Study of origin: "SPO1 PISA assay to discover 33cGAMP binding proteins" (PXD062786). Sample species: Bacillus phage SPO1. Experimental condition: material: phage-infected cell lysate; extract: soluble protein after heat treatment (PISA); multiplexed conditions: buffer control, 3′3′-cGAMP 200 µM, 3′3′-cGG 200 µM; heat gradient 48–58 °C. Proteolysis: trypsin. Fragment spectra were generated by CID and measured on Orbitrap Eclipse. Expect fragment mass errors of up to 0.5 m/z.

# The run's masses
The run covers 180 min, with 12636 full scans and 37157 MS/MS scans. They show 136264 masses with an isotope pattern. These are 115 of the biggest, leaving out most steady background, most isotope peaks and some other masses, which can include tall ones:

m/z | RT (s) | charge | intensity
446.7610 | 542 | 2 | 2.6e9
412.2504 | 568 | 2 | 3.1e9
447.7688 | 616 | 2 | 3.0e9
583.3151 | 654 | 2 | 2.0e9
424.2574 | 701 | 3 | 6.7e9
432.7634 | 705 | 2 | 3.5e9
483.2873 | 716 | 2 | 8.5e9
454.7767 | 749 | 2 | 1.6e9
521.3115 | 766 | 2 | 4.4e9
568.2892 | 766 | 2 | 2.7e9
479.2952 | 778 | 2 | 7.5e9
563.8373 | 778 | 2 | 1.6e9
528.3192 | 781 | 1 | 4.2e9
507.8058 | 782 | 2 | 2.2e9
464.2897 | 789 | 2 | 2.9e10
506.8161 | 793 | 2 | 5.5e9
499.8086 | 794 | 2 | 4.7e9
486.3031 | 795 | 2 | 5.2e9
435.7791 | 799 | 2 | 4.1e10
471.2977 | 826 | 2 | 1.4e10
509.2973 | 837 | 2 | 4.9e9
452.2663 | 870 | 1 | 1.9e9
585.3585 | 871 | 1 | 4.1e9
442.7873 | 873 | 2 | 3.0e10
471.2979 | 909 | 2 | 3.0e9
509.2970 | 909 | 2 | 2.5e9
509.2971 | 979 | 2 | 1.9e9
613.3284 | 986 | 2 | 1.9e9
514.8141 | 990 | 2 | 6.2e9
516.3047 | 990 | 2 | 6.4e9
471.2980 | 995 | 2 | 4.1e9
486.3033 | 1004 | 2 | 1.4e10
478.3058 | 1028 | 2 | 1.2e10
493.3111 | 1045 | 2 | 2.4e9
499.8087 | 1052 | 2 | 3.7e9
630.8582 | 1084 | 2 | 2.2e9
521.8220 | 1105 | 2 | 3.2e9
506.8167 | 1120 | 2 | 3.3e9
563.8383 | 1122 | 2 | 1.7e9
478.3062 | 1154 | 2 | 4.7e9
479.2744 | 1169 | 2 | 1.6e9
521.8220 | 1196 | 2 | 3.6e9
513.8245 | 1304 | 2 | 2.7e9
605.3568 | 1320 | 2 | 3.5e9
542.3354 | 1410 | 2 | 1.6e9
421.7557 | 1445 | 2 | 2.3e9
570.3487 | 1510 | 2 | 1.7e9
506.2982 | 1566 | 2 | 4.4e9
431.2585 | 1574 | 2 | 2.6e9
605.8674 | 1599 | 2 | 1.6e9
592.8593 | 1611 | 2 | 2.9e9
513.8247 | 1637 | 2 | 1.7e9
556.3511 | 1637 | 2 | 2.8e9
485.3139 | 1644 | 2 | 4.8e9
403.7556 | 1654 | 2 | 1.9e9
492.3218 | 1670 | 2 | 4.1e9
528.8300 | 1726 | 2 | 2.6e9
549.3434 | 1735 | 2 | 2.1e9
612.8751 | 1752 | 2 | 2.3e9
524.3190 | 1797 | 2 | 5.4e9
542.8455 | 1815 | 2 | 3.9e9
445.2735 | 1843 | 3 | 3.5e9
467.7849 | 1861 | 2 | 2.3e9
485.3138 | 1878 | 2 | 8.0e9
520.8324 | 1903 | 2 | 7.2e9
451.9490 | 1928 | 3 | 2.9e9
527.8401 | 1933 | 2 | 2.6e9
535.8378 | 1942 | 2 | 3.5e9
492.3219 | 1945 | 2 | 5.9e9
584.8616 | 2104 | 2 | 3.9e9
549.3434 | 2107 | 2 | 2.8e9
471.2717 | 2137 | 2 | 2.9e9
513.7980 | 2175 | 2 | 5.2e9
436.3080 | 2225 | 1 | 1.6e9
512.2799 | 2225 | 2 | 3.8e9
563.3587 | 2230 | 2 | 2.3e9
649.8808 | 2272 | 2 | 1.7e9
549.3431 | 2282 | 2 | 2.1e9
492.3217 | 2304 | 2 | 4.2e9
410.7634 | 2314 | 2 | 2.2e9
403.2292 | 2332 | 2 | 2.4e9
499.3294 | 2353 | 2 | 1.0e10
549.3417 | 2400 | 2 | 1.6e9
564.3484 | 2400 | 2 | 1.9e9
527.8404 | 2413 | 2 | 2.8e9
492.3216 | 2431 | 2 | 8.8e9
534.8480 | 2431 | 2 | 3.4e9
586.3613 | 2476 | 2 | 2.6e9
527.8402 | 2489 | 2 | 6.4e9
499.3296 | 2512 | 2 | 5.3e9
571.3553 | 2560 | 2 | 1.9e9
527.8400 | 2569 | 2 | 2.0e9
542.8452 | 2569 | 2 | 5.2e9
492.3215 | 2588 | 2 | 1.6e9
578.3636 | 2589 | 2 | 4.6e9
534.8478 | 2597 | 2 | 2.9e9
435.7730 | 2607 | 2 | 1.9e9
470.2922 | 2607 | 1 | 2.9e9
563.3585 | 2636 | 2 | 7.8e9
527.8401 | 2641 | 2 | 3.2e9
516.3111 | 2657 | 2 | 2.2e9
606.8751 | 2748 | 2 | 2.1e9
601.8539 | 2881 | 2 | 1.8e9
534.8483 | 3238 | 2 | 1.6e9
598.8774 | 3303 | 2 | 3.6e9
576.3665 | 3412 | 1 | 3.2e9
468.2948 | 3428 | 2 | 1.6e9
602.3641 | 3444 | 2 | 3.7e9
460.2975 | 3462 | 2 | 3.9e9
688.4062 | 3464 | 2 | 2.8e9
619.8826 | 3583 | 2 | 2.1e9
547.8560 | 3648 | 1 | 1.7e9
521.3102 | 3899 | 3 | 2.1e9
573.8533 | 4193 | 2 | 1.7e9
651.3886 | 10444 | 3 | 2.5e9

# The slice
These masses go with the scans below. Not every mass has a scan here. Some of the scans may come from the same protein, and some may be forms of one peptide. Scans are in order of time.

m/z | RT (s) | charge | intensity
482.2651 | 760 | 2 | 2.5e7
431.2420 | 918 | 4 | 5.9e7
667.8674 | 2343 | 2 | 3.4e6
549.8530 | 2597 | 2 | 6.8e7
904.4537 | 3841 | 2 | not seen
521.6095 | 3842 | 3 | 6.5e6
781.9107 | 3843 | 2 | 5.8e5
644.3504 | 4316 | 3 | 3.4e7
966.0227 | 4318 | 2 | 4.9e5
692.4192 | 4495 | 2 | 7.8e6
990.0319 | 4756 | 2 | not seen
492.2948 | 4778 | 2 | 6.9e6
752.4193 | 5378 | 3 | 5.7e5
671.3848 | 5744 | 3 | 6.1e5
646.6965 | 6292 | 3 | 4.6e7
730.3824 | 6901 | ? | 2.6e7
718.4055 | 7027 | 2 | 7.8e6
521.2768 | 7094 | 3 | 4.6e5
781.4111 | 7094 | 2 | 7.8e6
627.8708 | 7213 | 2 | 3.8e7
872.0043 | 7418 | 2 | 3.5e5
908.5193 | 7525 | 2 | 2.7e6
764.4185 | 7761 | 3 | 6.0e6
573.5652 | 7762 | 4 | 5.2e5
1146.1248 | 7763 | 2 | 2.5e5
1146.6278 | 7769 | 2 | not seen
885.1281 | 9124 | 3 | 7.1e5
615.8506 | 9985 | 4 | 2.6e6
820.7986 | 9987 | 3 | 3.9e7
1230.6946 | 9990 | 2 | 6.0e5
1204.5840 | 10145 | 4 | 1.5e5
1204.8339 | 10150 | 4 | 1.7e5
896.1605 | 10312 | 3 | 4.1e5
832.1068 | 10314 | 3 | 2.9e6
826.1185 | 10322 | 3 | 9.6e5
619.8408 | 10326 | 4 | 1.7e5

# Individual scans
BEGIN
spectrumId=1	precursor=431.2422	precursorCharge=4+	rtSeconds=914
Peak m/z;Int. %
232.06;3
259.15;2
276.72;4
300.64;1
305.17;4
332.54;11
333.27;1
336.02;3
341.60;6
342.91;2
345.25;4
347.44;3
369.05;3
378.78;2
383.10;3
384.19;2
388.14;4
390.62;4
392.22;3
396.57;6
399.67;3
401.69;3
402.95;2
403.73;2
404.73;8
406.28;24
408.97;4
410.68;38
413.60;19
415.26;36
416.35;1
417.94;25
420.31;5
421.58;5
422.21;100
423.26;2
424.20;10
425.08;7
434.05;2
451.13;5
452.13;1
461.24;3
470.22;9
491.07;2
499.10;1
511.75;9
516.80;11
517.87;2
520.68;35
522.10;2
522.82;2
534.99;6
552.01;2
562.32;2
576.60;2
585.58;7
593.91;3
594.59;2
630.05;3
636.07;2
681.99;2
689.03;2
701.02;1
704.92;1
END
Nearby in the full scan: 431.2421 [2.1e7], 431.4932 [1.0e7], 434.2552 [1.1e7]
Peak identities: 413.60 = y4++, 470.22 = y5++, 520.68 = y6++, 404.73 = y4-H2O++, 511.75 = y6-H2O++, 406.28 = a1
What it could be:
1. (tmtpro)-ETM(ox)TIHHTK(tmtpro)	secure

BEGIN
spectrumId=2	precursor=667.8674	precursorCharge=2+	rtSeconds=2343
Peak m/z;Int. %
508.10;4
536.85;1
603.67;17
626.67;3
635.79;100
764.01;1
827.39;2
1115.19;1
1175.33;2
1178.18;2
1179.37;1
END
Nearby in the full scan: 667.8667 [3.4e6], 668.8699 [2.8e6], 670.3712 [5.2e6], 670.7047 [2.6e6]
Peak identities: none made
What it could be: no confident match

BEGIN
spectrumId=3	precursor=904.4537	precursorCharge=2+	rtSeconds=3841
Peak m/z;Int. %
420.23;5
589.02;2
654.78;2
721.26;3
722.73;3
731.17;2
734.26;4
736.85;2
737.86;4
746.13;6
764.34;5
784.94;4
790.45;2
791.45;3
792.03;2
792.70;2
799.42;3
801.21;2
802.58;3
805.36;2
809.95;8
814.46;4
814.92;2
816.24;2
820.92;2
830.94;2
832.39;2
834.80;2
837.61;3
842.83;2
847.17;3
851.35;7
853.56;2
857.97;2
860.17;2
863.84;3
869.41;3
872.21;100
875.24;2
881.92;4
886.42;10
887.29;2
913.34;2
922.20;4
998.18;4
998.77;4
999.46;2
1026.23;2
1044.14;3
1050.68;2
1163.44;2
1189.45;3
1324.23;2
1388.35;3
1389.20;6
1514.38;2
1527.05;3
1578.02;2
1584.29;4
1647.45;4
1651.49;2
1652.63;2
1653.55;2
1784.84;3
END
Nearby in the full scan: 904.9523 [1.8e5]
Peak identities: 764.34 = y4, 851.35 = y5, 420.23 = b1, 809.95 = b4
What it could be:
1. (tmtpro)-DM(ox)QDFSPESK(tmtpro)	probable

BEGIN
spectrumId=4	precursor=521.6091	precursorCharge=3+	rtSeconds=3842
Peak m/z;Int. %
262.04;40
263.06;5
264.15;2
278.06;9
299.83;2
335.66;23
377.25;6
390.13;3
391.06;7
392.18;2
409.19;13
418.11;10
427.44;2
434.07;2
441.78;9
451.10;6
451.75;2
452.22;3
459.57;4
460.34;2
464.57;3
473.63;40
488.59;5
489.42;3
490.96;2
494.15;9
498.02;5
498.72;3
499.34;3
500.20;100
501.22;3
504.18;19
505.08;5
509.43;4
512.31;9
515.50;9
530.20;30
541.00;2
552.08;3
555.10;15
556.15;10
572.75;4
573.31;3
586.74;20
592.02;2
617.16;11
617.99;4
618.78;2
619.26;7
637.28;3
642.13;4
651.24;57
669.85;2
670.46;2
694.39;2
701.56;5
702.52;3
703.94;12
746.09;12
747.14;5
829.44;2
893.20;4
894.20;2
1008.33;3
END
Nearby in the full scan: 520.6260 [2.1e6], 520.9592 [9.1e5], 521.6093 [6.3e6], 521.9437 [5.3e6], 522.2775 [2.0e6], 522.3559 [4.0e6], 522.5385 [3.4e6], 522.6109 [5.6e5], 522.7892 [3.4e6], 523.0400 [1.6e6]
Peak identities: 262.04 = y2, 391.06 = y3, 504.18 = y4, 617.16 = y5, 746.09 = y6, 893.20 = y7, 1008.33 = y8, 573.31 = y9++, 418.11 = b1, 555.10 = b2, 278.06 = b2++, 335.66 = b3++, 409.19 = b4++, 473.63 = b5++, 530.20 = b6++, 586.74 = b7++, 651.24 = b8++, 390.13 = a1, 515.50 = prec-H2O+++, 392.18 = y3 M+1, 505.08 = y4 M+1, 617.99 = y5 M+1, 747.14 = y6 M+1, 894.20 = y7 M+1
What it could be:
1. (tmtpro)-IHDM(ox)ELLESR	secure

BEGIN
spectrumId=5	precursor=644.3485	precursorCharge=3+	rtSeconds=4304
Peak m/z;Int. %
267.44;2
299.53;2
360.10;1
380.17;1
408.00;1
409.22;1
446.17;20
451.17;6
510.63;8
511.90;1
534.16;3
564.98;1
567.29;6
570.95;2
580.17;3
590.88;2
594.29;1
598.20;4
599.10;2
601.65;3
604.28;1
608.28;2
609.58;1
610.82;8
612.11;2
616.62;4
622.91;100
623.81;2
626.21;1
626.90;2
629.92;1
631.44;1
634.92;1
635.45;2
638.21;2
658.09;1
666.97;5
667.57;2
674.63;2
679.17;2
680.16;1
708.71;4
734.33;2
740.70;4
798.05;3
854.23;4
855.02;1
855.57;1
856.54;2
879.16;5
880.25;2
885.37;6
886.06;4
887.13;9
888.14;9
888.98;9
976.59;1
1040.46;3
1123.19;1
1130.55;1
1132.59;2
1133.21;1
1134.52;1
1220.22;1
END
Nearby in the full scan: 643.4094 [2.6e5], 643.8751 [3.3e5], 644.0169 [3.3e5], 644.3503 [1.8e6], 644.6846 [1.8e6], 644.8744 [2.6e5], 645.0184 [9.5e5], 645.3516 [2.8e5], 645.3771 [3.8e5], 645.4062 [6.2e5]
Peak identities: 451.17 = y1, 598.20 = y2, 1040.46 = y6, 446.17 = b5++, 510.63 = b6++, 567.29 = b7++, 610.82 = b8++, 667.57 = b9++, 740.70 = b10++, 580.17 = y2-H2O, 601.65 = b8-H2O++, 599.10 = y2 M+1
What it could be:
1. (tmtpro)-REEGDEISLM(ox)K(tmtpro)	secure

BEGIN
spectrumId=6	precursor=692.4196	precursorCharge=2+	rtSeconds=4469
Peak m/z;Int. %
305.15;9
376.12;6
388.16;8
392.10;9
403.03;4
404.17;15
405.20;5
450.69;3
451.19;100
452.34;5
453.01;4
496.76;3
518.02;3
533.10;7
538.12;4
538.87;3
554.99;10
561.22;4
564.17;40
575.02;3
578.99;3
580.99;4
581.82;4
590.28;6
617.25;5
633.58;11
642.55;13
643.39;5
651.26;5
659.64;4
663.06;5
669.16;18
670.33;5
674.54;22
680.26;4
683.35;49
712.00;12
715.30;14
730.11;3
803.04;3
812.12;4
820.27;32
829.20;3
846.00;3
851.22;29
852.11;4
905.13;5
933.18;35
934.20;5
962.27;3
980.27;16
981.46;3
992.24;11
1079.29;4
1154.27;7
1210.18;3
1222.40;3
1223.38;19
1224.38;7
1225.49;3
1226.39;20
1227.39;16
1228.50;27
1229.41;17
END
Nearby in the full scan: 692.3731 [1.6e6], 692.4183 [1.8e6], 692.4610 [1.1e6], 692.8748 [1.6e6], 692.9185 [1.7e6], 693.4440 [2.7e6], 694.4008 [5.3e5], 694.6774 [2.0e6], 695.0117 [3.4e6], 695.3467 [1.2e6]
Peak identities: none made
What it could be: not identified

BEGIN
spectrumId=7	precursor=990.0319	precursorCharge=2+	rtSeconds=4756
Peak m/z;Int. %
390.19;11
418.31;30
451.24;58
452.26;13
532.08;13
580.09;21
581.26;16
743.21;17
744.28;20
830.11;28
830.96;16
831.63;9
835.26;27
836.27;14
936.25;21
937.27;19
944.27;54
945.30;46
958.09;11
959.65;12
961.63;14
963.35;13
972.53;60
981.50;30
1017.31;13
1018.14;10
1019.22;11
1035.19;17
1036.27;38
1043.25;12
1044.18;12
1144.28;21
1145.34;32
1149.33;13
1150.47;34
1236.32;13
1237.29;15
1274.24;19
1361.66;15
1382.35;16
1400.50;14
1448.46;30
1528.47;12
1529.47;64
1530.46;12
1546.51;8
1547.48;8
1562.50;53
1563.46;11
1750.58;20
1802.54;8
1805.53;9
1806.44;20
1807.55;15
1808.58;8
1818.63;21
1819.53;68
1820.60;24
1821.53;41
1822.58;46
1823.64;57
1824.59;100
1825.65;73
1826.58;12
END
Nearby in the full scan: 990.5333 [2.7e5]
Peak identities: 451.24 = y1, 580.09 = y2, 743.21 = y3, 830.11 = y4, 944.27 = y5, 1043.25 = y6, 1144.28 = y7, 418.31 = b1, 532.08 = b2, 835.26 = b5, 936.25 = b6, 1035.19 = b7, 1149.33 = b8, 1236.32 = b9, 1528.47 = b11, 1017.31 = b7-H2O, 1382.35 = b10-NH3, 390.19 = a1, 452.26 = y1 M+1, 830.96 = y4 M+1, 836.27 = b5 M+1, 1018.14 = b7-H2O M+1
What it could be:
1. (tmtpro)-LNSSETVNSYEK(tmtpro)	secure

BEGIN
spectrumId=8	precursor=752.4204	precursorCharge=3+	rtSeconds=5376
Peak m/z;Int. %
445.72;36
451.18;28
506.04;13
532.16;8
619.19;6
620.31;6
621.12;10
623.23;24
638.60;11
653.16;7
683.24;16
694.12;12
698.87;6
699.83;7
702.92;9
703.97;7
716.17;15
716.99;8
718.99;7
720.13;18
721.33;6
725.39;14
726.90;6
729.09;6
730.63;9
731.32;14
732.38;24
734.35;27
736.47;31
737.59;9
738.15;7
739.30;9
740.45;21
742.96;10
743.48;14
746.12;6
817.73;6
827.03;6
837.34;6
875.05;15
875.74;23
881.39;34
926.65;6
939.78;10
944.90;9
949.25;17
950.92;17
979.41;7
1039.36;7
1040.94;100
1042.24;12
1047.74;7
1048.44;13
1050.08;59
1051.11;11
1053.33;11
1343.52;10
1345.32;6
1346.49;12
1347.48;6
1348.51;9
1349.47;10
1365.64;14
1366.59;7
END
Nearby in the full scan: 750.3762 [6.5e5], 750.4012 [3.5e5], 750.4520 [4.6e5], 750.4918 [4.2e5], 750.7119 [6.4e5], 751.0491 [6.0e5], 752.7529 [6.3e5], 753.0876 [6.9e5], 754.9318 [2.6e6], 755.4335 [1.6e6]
Peak identities: 506.04 = y4, 621.12 = y5, 445.72 = y7++, 1365.64 = b7, 740.45 = b8++, 875.74 = b10++, 1040.94 = b13++, 1366.59 = b7 M+1
What it could be:
1. (tmtpro)-K(tmtpro)IEGITDLRDESDR	secure

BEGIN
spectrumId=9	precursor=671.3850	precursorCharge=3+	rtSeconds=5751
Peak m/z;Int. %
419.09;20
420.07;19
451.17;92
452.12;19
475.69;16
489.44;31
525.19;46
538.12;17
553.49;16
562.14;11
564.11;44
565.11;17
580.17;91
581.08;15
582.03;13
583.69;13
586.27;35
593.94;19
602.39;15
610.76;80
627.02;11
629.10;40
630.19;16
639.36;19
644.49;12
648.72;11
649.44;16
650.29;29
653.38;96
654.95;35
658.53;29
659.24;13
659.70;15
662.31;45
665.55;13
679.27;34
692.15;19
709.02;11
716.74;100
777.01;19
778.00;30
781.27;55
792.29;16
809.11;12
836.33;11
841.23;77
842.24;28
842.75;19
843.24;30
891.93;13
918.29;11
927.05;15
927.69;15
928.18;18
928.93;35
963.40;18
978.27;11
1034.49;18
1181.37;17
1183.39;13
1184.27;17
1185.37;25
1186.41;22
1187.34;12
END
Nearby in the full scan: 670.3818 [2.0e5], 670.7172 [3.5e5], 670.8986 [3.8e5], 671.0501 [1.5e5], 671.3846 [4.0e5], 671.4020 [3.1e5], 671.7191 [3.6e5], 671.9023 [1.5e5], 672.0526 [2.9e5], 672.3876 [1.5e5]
Peak identities: 451.17 = y1, 580.17 = y2, 679.27 = y3, 792.29 = y4, 963.40 = y6, 1034.49 = y7, 586.27 = y8++, 692.15 = y10++, 419.09 = b1, 629.10 = b3, 841.23 = b5, 489.44 = b6++, 525.19 = b7++, 610.76 = b9++, 716.74 = b11++, 781.27 = b12++, 665.55 = prec-H2O+++, 452.12 = y1 M+1, 581.08 = y2 M+1, 630.19 = b3 M+1, 842.24 = b5 M+1
What it could be:
1. (tmtpro)-NPLPN(deam)HAGNLVEK(tmtpro)	uncertain
2. (tmtpro)-N(deam)PLPNHAGNLVEK(tmtpro)	outside chance

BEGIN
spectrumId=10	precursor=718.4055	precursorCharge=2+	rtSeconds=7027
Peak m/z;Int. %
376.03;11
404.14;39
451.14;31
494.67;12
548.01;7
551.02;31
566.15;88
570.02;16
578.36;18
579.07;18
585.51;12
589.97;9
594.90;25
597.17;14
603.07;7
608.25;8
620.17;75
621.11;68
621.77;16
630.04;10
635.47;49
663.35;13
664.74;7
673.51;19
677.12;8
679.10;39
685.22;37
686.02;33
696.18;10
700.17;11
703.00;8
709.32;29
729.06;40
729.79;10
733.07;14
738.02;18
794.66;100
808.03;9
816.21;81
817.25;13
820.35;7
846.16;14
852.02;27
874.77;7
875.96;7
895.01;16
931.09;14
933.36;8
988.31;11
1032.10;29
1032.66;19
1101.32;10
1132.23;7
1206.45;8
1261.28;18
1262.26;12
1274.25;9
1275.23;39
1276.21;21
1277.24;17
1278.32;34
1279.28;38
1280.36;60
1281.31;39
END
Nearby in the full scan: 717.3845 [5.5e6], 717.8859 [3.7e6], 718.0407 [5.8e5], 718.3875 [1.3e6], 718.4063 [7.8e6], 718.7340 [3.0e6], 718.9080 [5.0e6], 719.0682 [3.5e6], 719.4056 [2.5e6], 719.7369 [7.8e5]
Peak identities: 589.97 = y5, 703.00 = y6, 816.21 = y7, 931.09 = y8, 404.14 = b1, 620.17 = b3, 733.07 = b4, 933.36 = b6, 376.03 = a1, 709.32 = prec-H2O++, 817.25 = y7 M+1
What it could be:
1. (tmtpro)-VTDILSQAER	secure

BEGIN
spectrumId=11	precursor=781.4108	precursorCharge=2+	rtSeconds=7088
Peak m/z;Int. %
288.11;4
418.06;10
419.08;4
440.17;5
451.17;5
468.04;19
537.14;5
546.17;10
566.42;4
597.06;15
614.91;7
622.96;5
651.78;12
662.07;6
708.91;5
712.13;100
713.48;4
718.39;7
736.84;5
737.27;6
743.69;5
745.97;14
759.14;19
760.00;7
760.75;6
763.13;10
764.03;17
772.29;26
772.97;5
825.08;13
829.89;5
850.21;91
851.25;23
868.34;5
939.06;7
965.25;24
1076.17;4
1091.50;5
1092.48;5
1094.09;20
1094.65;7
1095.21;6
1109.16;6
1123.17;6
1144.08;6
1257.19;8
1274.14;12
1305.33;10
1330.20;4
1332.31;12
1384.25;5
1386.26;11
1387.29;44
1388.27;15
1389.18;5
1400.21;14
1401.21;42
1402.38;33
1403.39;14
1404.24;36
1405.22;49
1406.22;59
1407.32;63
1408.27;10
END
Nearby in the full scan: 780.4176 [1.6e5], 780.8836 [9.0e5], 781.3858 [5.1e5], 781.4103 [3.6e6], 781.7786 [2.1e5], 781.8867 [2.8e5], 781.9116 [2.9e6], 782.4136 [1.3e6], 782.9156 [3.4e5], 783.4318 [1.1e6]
Peak identities: 288.11 = y2, 622.96 = y5, 737.27 = y6, 850.21 = y7, 965.25 = y8, 468.04 = b1, 597.06 = b2, 712.13 = b3, 825.08 = b4, 1387.29 = b9, 418.06 = y3-NH3, 440.17 = a1, 772.29 = prec-H2O++, 851.25 = y7 M+1, 1388.27 = b9 M+1
What it could be:
1. (tmtpro)-YEDINSTFLR	secure
From: Gp6.3 (6.3, B6V2N9)

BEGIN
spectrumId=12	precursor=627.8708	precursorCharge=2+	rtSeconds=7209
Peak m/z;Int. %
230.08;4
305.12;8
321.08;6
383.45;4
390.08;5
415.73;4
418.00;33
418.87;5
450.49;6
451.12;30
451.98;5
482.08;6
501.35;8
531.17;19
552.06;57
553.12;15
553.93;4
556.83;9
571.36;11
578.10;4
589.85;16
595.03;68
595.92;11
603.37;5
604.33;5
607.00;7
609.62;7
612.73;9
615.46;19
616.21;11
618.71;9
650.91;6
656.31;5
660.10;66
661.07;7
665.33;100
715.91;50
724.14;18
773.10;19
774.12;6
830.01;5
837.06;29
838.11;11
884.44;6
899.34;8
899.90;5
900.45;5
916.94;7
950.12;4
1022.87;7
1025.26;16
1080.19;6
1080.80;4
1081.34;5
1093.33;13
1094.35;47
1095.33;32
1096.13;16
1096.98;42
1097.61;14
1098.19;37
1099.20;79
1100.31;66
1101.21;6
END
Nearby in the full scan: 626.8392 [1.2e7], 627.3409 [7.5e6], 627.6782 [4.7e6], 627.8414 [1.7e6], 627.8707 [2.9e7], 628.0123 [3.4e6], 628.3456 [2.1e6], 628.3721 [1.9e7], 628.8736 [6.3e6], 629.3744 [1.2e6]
Peak identities: 482.08 = y4, 595.03 = y5, 724.14 = y6, 837.06 = y7, 418.00 = b1, 531.17 = b2, 660.10 = b3, 578.10 = y5-NH3, 899.34 = b6-H2O, 390.08 = a1, 618.71 = prec-H2O++, 418.87 = b1 M+1, 595.92 = y5 M+1, 661.07 = b3 M+1, 838.11 = y7 M+1
What it could be:
1. (tmtpro)-LIEIGSYR	probable

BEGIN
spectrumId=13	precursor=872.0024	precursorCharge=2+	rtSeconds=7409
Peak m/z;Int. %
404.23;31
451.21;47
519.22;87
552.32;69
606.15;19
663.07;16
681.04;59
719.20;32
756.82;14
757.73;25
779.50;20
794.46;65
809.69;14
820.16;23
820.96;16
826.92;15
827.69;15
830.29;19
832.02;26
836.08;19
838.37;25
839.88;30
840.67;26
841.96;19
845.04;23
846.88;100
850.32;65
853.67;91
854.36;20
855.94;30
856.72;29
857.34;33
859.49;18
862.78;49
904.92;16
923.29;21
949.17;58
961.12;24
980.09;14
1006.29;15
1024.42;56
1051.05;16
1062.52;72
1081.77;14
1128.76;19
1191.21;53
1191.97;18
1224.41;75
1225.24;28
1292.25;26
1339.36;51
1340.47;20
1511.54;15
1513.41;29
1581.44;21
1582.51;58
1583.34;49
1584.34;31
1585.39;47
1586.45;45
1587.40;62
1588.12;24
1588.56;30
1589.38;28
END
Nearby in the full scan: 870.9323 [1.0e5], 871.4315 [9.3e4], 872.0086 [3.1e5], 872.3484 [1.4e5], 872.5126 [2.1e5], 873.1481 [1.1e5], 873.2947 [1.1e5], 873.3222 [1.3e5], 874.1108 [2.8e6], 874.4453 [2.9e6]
Peak identities: 451.21 = y1, 552.32 = y2, 681.04 = y3, 794.46 = y4, 923.29 = y5, 1024.42 = y6, 1224.41 = y8, 1339.36 = y9, 404.23 = b1, 519.22 = b2, 606.15 = b3, 719.20 = b4, 820.16 = b5, 949.17 = b6, 1062.52 = b7, 862.78 = prec-H2O++, 1225.24 = y8 M+1, 1340.47 = y9 M+1
What it could be:
1. (tmtpro)-VDSLTEIETK(tmtpro)	secure

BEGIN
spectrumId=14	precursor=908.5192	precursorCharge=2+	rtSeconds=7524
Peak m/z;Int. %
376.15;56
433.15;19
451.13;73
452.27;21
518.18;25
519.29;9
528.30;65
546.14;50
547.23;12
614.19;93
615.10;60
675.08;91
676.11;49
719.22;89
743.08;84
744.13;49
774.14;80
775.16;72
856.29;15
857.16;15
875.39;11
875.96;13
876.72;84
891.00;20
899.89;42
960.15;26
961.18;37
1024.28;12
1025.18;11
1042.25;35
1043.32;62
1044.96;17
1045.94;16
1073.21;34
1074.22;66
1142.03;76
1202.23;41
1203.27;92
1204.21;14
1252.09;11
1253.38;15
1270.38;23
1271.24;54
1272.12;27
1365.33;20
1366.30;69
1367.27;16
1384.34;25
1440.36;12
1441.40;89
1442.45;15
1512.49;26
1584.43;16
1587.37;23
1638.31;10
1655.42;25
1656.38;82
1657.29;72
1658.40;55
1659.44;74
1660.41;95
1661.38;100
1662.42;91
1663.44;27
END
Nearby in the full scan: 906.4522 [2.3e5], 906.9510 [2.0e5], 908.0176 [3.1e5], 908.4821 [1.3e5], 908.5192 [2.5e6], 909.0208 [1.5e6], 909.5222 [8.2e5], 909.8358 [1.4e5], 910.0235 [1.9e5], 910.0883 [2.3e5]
Peak identities: 451.13 = y1, 614.19 = y2, 743.08 = y3, 856.29 = y4, 1042.25 = y6, 1270.38 = y8, 376.15 = b1, 433.15 = b2, 546.14 = b3, 675.08 = b4, 774.14 = b5, 960.15 = b7, 1365.33 = b10, 528.30 = b3-H2O, 518.18 = a3, 875.39 = a6, 452.27 = y1 M+1, 547.23 = b3 M+1, 676.11 = b4 M+1, 744.13 = y3 M+1
What it could be:
1. (tmtpro)-AGIEVEGIEYK(tmtpro)	secure

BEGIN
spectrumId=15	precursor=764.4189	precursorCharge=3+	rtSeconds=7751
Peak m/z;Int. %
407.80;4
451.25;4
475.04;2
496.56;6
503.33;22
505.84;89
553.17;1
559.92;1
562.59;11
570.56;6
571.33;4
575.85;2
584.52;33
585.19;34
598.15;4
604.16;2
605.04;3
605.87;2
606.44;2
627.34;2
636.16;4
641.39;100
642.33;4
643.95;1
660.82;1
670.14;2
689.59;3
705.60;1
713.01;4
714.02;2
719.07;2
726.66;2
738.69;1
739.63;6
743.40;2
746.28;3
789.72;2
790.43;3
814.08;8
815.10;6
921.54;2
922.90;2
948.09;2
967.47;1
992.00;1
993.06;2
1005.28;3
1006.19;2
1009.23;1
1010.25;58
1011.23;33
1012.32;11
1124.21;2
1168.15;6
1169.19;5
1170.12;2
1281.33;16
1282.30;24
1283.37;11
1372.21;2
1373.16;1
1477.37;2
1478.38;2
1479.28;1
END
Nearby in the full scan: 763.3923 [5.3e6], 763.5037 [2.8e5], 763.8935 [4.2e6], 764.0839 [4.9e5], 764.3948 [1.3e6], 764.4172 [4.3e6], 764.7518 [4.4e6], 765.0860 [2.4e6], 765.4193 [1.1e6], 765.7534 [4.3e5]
Peak identities: 598.15 = y2, 713.01 = y3, 814.08 = y4, 1010.25 = y6, 505.84 = y6++, 562.59 = y7++, 604.16 = b3, 948.09 = b6, 1005.28 = b7, 503.33 = b7++, 1168.15 = b8, 585.19 = b8++, 1281.33 = b9, 641.39 = b9++, 689.59 = b10++, 789.72 = b12++, 714.02 = y3 M+1, 1006.19 = b7 M+1, 1011.23 = y6 M+1, 1169.19 = b8 M+1
What it could be:
1. (tmtpro)-SIVTDQGYIPVTDM(ox)K(tmtpro)	secure

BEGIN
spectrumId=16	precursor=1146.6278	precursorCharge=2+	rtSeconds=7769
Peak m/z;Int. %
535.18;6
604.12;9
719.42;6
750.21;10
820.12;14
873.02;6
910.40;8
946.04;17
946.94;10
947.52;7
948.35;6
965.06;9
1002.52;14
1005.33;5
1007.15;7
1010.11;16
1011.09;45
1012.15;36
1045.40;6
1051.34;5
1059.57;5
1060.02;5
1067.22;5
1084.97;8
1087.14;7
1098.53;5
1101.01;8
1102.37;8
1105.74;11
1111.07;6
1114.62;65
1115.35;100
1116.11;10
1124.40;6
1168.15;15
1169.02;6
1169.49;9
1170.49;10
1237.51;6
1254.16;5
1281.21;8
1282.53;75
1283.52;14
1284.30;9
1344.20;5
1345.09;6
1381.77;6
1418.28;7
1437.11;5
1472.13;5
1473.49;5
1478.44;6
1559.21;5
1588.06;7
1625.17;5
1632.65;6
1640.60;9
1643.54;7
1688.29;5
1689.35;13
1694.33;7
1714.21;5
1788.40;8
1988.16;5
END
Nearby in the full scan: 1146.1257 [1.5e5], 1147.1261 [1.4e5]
Peak identities: none made
What it could be: not identified

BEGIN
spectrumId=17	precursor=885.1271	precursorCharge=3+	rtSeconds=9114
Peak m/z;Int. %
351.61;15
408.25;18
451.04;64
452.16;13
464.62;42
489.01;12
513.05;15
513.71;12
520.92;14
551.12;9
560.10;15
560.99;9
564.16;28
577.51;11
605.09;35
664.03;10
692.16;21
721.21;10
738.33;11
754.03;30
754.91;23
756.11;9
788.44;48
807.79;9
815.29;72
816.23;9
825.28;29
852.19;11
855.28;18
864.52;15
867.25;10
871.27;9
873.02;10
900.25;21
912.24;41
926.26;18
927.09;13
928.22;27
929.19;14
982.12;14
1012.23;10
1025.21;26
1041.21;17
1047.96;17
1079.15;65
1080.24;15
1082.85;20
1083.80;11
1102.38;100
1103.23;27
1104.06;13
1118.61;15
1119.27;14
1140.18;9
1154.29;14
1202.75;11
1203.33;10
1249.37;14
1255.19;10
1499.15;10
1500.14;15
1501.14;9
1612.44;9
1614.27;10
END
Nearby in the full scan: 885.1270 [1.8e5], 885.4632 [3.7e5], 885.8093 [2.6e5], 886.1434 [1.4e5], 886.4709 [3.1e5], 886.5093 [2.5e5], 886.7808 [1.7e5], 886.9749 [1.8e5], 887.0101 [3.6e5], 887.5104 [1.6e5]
Peak identities: 489.01 = y5, 560.10 = y6, 754.03 = y8, 825.28 = y9, 926.26 = y10, 1025.21 = y11, 513.05 = y11++, 1140.18 = y12, 1255.19 = y13, 1612.44 = y16, 605.09 = b3, 815.29 = b5, 928.22 = b6, 464.62 = b6++, 1041.21 = b7, 1154.29 = b8, 864.52 = b13++, 1082.85 = b18++, 1118.61 = b19++, 900.25 = a6, 816.23 = b5 M+1, 927.09 = y10 M+1, 929.19 = b6 M+1
What it could be:
1. (tmtpro)-DANPILLIDEDDVTAGHAASVGR	secure

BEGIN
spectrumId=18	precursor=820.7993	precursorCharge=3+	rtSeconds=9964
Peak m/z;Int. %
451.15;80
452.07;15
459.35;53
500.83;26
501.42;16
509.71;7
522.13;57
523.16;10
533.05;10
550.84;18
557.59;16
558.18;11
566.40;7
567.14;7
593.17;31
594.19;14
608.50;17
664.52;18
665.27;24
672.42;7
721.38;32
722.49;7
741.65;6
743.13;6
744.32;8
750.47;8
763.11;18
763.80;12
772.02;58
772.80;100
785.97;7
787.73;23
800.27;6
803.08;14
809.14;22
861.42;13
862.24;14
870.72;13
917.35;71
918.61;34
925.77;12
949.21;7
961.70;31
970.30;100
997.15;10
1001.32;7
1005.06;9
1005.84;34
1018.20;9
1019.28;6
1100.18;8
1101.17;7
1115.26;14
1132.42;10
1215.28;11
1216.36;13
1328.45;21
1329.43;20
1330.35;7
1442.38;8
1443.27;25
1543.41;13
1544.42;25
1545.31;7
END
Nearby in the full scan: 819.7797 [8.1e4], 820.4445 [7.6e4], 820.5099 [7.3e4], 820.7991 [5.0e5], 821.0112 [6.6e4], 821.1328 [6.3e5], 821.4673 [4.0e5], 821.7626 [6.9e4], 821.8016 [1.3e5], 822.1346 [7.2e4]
Peak identities: 451.15 = y1, 522.13 = y2, 593.17 = y3, 721.38 = y4, 917.35 = y6, 459.35 = y6++, 509.71 = y7++, 1132.42 = y8, 567.14 = y8++, 533.05 = b2, 743.13 = b4, 1001.32 = b6, 550.84 = b7++, 608.50 = b8++, 1328.45 = b9, 665.27 = b9++, 772.80 = b11++, 870.72 = b13++, 970.30 = b15++, 1005.84 = b16++, 557.59 = y8-H2O++, 785.97 = y12-H2O++, 861.42 = b13-H2O++, 452.07 = y1 M+1, 523.16 = y2 M+1, 594.19 = y3 M+1, 722.49 = y4 M+1, 1329.43 = b9 M+1
What it could be:
1. (tmtpro)-DLPLEEVDINTPVQAAK(tmtpro)	secure

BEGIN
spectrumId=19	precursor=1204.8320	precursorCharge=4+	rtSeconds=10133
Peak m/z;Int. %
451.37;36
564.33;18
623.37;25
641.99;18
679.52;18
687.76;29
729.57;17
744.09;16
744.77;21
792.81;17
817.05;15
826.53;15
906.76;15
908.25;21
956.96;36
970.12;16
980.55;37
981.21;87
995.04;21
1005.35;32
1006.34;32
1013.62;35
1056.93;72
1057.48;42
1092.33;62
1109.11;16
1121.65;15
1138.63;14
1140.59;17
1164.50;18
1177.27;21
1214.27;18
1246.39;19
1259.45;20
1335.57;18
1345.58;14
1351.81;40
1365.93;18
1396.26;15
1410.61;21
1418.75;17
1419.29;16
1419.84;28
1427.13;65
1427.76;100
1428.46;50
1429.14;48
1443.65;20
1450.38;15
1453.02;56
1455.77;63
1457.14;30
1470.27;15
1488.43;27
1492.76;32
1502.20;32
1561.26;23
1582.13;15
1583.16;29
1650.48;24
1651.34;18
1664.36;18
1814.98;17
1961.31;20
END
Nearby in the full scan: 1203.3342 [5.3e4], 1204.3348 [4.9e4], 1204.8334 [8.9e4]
Peak identities: 451.37 = y1, 564.33 = y2, 679.52 = y3, 1814.98 = y14, 908.25 = y14++, 956.96 = y15++, 1013.62 = y16++, 1056.93 = y17++, 1335.57 = y22++, 1427.76 = y24++, 1583.16 = y26++, 623.37 = b10++, 981.21 = b15++, 1259.45 = b20++, 1351.81 = b22++, 1418.75 = y24-H2O++, 1664.36 = y27++ or b29++
What it could be:
1. (tmtpro)-QSISGPGNTVELYYM(ox)PSDEELASNPNAAAESTFTENDIK(tmtpro) as its M+2 isotope	favoured
2. (tmtpro)-QSISGPGNTVELYYM(ox)PSDEELASNPNAAAESTFTEN(deam)DIK(tmtpro) as its M+1 isotope	outside chance
3. (tmtpro)-QSISGPGNTVELYYM(ox)PSDEELASNPN(deam)AAAESTFTENDIK(tmtpro) as its M+1 isotope	outside chance

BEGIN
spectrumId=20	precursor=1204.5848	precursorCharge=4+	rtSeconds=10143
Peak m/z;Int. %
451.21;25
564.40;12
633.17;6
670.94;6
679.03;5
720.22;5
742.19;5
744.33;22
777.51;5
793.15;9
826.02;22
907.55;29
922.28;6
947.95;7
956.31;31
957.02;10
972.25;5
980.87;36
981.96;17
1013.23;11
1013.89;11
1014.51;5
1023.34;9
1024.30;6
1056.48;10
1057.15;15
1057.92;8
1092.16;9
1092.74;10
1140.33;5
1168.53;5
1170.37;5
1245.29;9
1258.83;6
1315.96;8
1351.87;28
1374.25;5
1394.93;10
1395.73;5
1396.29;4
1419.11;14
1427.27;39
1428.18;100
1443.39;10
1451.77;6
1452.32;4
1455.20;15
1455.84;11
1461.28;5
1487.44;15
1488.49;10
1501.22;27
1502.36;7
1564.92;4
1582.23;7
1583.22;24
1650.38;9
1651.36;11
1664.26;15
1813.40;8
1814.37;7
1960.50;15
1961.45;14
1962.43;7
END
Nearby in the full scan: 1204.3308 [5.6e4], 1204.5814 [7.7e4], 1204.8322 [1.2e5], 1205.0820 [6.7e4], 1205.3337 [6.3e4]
Peak identities: 451.21 = y1, 564.40 = y2, 793.15 = y4, 922.28 = y5, 1023.34 = y6, 1170.37 = y7, 956.31 = y15++, 1013.89 = y16++, 1057.15 = y17++, 1092.74 = y18++, 1428.18 = y24++, 1501.22 = y25++, 1583.22 = y26++, 633.17 = b3, 720.22 = b4, 777.51 = b5, 826.02 = b13++, 907.55 = b14++, 980.87 = b15++, 1315.96 = b21++, 1351.87 = b22++, 1394.93 = b23++, 1452.32 = b24++, 1443.39 = b24-H2O++, 744.33 = y10++ or b12++, 1419.11 = y24-NH3++ or y24-H2O++, 1487.44 = y10 or b12, 1664.26 = y27++ or b29++, 1024.30 = y6 M+1
What it could be:
1. (tmtpro)-QSISGPGNTVELYYM(ox)PSDEELASNPNAAAESTFTENDIK(tmtpro) as its M+1 isotope	favoured
2. (tmtpro)-QSISGPGNTVELYYM(ox)PSDEELASNPN(deam)AAAESTFTENDIK(tmtpro)	outside chance

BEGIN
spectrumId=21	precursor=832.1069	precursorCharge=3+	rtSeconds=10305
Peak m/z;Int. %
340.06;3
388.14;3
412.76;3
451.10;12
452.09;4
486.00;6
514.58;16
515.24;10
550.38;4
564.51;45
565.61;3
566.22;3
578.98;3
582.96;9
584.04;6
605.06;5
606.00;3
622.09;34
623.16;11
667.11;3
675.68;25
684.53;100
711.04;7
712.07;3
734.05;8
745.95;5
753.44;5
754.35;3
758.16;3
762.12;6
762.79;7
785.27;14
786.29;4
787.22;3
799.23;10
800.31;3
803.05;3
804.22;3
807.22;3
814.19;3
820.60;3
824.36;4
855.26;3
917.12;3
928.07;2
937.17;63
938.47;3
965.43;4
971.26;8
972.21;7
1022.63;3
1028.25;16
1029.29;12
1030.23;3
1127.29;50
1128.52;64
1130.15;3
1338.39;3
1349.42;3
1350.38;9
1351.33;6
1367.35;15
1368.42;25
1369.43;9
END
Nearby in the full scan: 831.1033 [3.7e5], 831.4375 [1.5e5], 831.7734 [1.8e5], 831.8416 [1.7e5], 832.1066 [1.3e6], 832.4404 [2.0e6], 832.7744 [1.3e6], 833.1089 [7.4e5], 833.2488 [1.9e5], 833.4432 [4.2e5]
Peak identities: 451.10 = y1, 622.09 = y3, 785.27 = y4, 1367.35 = y9, 684.53 = y9++, 762.12 = y11++, 711.04 = b3, 971.26 = b5, 1127.29 = b7, 564.51 = b7++, 855.26 = b12++, 937.17 = b13++, 605.06 = y3-NH3, 1349.42 = y9-H2O, 1350.38 = y9-NH3, 807.22 = b4-NH3, 514.58 = y6++ or b6++, 675.68 = y9-NH3++ or y9-H2O++, 734.05 = y10++ or b10++, 1028.25 = y6 or b6, 452.09 = y1 M+1, 623.16 = y3 M+1, 712.07 = b3 M+1, 786.29 = y4 M+1, 1351.33 = y9-NH3 M+1
What it could be:
1. (tmtpro)-ENYLFGVPLEDQYGNK(tmtpro)	secure
From: Gp6.3 (6.3, B6V2N9)

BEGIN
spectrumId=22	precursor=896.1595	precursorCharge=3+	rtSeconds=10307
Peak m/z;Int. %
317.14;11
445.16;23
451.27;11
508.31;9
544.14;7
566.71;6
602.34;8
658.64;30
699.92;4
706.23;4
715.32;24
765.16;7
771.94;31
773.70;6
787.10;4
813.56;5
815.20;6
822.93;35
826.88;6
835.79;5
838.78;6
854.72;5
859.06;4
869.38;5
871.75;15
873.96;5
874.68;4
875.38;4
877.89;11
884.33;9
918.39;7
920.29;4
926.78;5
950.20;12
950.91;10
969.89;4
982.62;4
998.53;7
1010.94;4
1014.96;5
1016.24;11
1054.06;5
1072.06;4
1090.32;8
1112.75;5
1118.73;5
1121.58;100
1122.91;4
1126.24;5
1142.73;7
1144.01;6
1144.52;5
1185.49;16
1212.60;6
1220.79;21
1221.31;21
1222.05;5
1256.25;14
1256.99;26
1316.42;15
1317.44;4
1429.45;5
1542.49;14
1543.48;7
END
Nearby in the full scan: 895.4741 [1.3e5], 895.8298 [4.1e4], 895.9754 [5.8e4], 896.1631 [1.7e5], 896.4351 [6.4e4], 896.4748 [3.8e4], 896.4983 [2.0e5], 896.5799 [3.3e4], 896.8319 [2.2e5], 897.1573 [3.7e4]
Peak identities: 317.14 = y3, 445.16 = y4, 544.14 = y5, 1016.24 = y9, 1144.52 = y10, 815.20 = b5, 602.34 = b9++, 1316.42 = b10, 715.32 = b11++, 771.94 = b12++, 835.79 = b13++, 950.20 = b15++, 1014.96 = b16++, 1072.06 = b17++, 1121.58 = b18++, 1221.31 = b20++, 1256.99 = b21++, 706.23 = b11-H2O++, 826.88 = b13-H2O++, 658.64 = b10++ or y6, 1185.49 = b19++ or b9-H2O, 1317.44 = b10 M+1
What it could be:
1. (tmtpro)-GVLLQDTDGILIQQTENVQAAR	probable

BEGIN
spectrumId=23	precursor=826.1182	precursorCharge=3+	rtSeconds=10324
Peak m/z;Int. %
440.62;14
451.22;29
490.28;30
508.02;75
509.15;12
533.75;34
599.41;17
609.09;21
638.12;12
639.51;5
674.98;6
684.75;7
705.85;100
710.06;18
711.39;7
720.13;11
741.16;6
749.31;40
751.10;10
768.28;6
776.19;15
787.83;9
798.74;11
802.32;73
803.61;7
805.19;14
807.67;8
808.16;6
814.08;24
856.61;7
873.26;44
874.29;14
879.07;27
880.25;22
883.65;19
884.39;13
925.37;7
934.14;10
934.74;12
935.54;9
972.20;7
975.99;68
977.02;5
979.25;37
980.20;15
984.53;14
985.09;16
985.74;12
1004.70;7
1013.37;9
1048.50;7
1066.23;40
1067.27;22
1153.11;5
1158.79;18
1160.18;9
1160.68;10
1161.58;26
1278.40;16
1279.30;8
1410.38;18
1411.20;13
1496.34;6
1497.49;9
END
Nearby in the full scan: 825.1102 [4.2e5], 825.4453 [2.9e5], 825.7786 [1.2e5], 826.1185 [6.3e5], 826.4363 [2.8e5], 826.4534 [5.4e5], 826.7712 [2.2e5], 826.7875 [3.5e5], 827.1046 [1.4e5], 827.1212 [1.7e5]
Peak identities: 508.02 = y2, 609.09 = y3, 710.06 = y4, 873.26 = y5, 599.41 = y8++, 1410.38 = y10, 705.85 = y10++, 1497.49 = y11, 749.31 = y11++, 798.74 = y12++, 638.12 = b3, 751.10 = b4, 440.62 = b5++, 979.25 = b6, 1066.23 = b7, 533.75 = b7++, 1278.40 = b9, 639.51 = b9++, 802.32 = b12++, 883.65 = b13++, 934.74 = b14++, 1013.37 = b16++, 925.37 = b14-H2O++, 975.99 = b15-H2O++, 509.15 = y2 M+1, 874.29 = y5 M+1, 980.20 = b6 M+1, 1067.27 = b7 M+1, 1279.30 = b9 M+1, 1411.20 = y10 M+1
What it could be:
1. (tmtpro)-SVFIEVSPDPDIYTTGK(tmtpro)	secure

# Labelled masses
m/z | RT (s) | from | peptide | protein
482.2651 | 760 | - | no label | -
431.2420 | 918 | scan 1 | (tmtpro)-ETM(ox)TIHHTK(tmtpro) | -
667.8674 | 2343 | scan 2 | no label | -
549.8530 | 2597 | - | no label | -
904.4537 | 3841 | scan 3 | (tmtpro)-DM(ox)QDFSPESK(tmtpro) | -
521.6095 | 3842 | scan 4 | (tmtpro)-IHDM(ox)ELLESR | -
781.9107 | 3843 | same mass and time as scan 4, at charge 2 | (tmtpro)-IHDM(ox)ELLESR | -
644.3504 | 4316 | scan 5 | (tmtpro)-REEGDEISLM(ox)K(tmtpro) | -
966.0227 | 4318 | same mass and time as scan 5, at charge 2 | (tmtpro)-REEGDEISLM(ox)K(tmtpro) | -
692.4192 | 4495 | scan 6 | no label | -
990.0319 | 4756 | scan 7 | (tmtpro)-LNSSETVNSYEK(tmtpro) | -
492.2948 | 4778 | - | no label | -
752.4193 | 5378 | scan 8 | (tmtpro)-K(tmtpro)IEGITDLRDESDR | -
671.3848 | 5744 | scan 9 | (tmtpro)-NPLPN(deam)HAGNLVEK(tmtpro) (site uncertain) | -
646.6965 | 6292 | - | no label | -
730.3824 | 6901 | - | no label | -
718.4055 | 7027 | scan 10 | (tmtpro)-VTDILSQAER | -
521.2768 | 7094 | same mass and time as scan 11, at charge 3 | (tmtpro)-YEDINSTFLR | Gp6.3 (B6V2N9)
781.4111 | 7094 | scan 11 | (tmtpro)-YEDINSTFLR | Gp6.3 (B6V2N9)
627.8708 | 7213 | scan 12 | (tmtpro)-LIEIGSYR | -
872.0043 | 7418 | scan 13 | (tmtpro)-VDSLTEIETK(tmtpro) | -
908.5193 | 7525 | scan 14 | (tmtpro)-AGIEVEGIEYK(tmtpro) | -
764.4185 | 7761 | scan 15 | (tmtpro)-SIVTDQGYIPVTDM(ox)K(tmtpro) | -
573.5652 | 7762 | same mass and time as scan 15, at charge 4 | (tmtpro)-SIVTDQGYIPVTDM(ox)K(tmtpro) | -
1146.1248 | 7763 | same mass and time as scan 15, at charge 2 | (tmtpro)-SIVTDQGYIPVTDM(ox)K(tmtpro) | -
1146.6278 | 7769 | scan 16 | no label | -
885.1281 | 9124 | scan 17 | (tmtpro)-DANPILLIDEDDVTAGHAASVGR | -
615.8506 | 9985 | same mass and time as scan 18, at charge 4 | (tmtpro)-DLPLEEVDINTPVQAAK(tmtpro) | -
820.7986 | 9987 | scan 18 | (tmtpro)-DLPLEEVDINTPVQAAK(tmtpro) | -
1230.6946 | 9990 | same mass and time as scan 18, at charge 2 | (tmtpro)-DLPLEEVDINTPVQAAK(tmtpro) | -
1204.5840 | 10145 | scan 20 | (tmtpro)-QSISGPGNTVELYYM(ox)PSDEELASNPNAAAESTFTENDIK(tmtpro) as its M+1 isotope (uncertain) | -
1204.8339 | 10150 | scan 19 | (tmtpro)-QSISGPGNTVELYYM(ox)PSDEELASNPNAAAESTFTENDIK(tmtpro) as its M+2 isotope (uncertain) | -
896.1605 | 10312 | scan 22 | (tmtpro)-GVLLQDTDGILIQQTENVQAAR | -
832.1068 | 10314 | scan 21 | (tmtpro)-ENYLFGVPLEDQYGNK(tmtpro) | Gp6.3 (B6V2N9)
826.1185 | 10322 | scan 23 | (tmtpro)-SVFIEVSPDPDIYTTGK(tmtpro) | -
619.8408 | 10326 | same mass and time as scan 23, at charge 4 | (tmtpro)-SVFIEVSPDPDIYTTGK(tmtpro) | -

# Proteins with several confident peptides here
- Scans 11 and 21: 2 peptides of Gp6.3 (6.3, B6V2N9). These scans cover residues 3-28 of its 244 residues.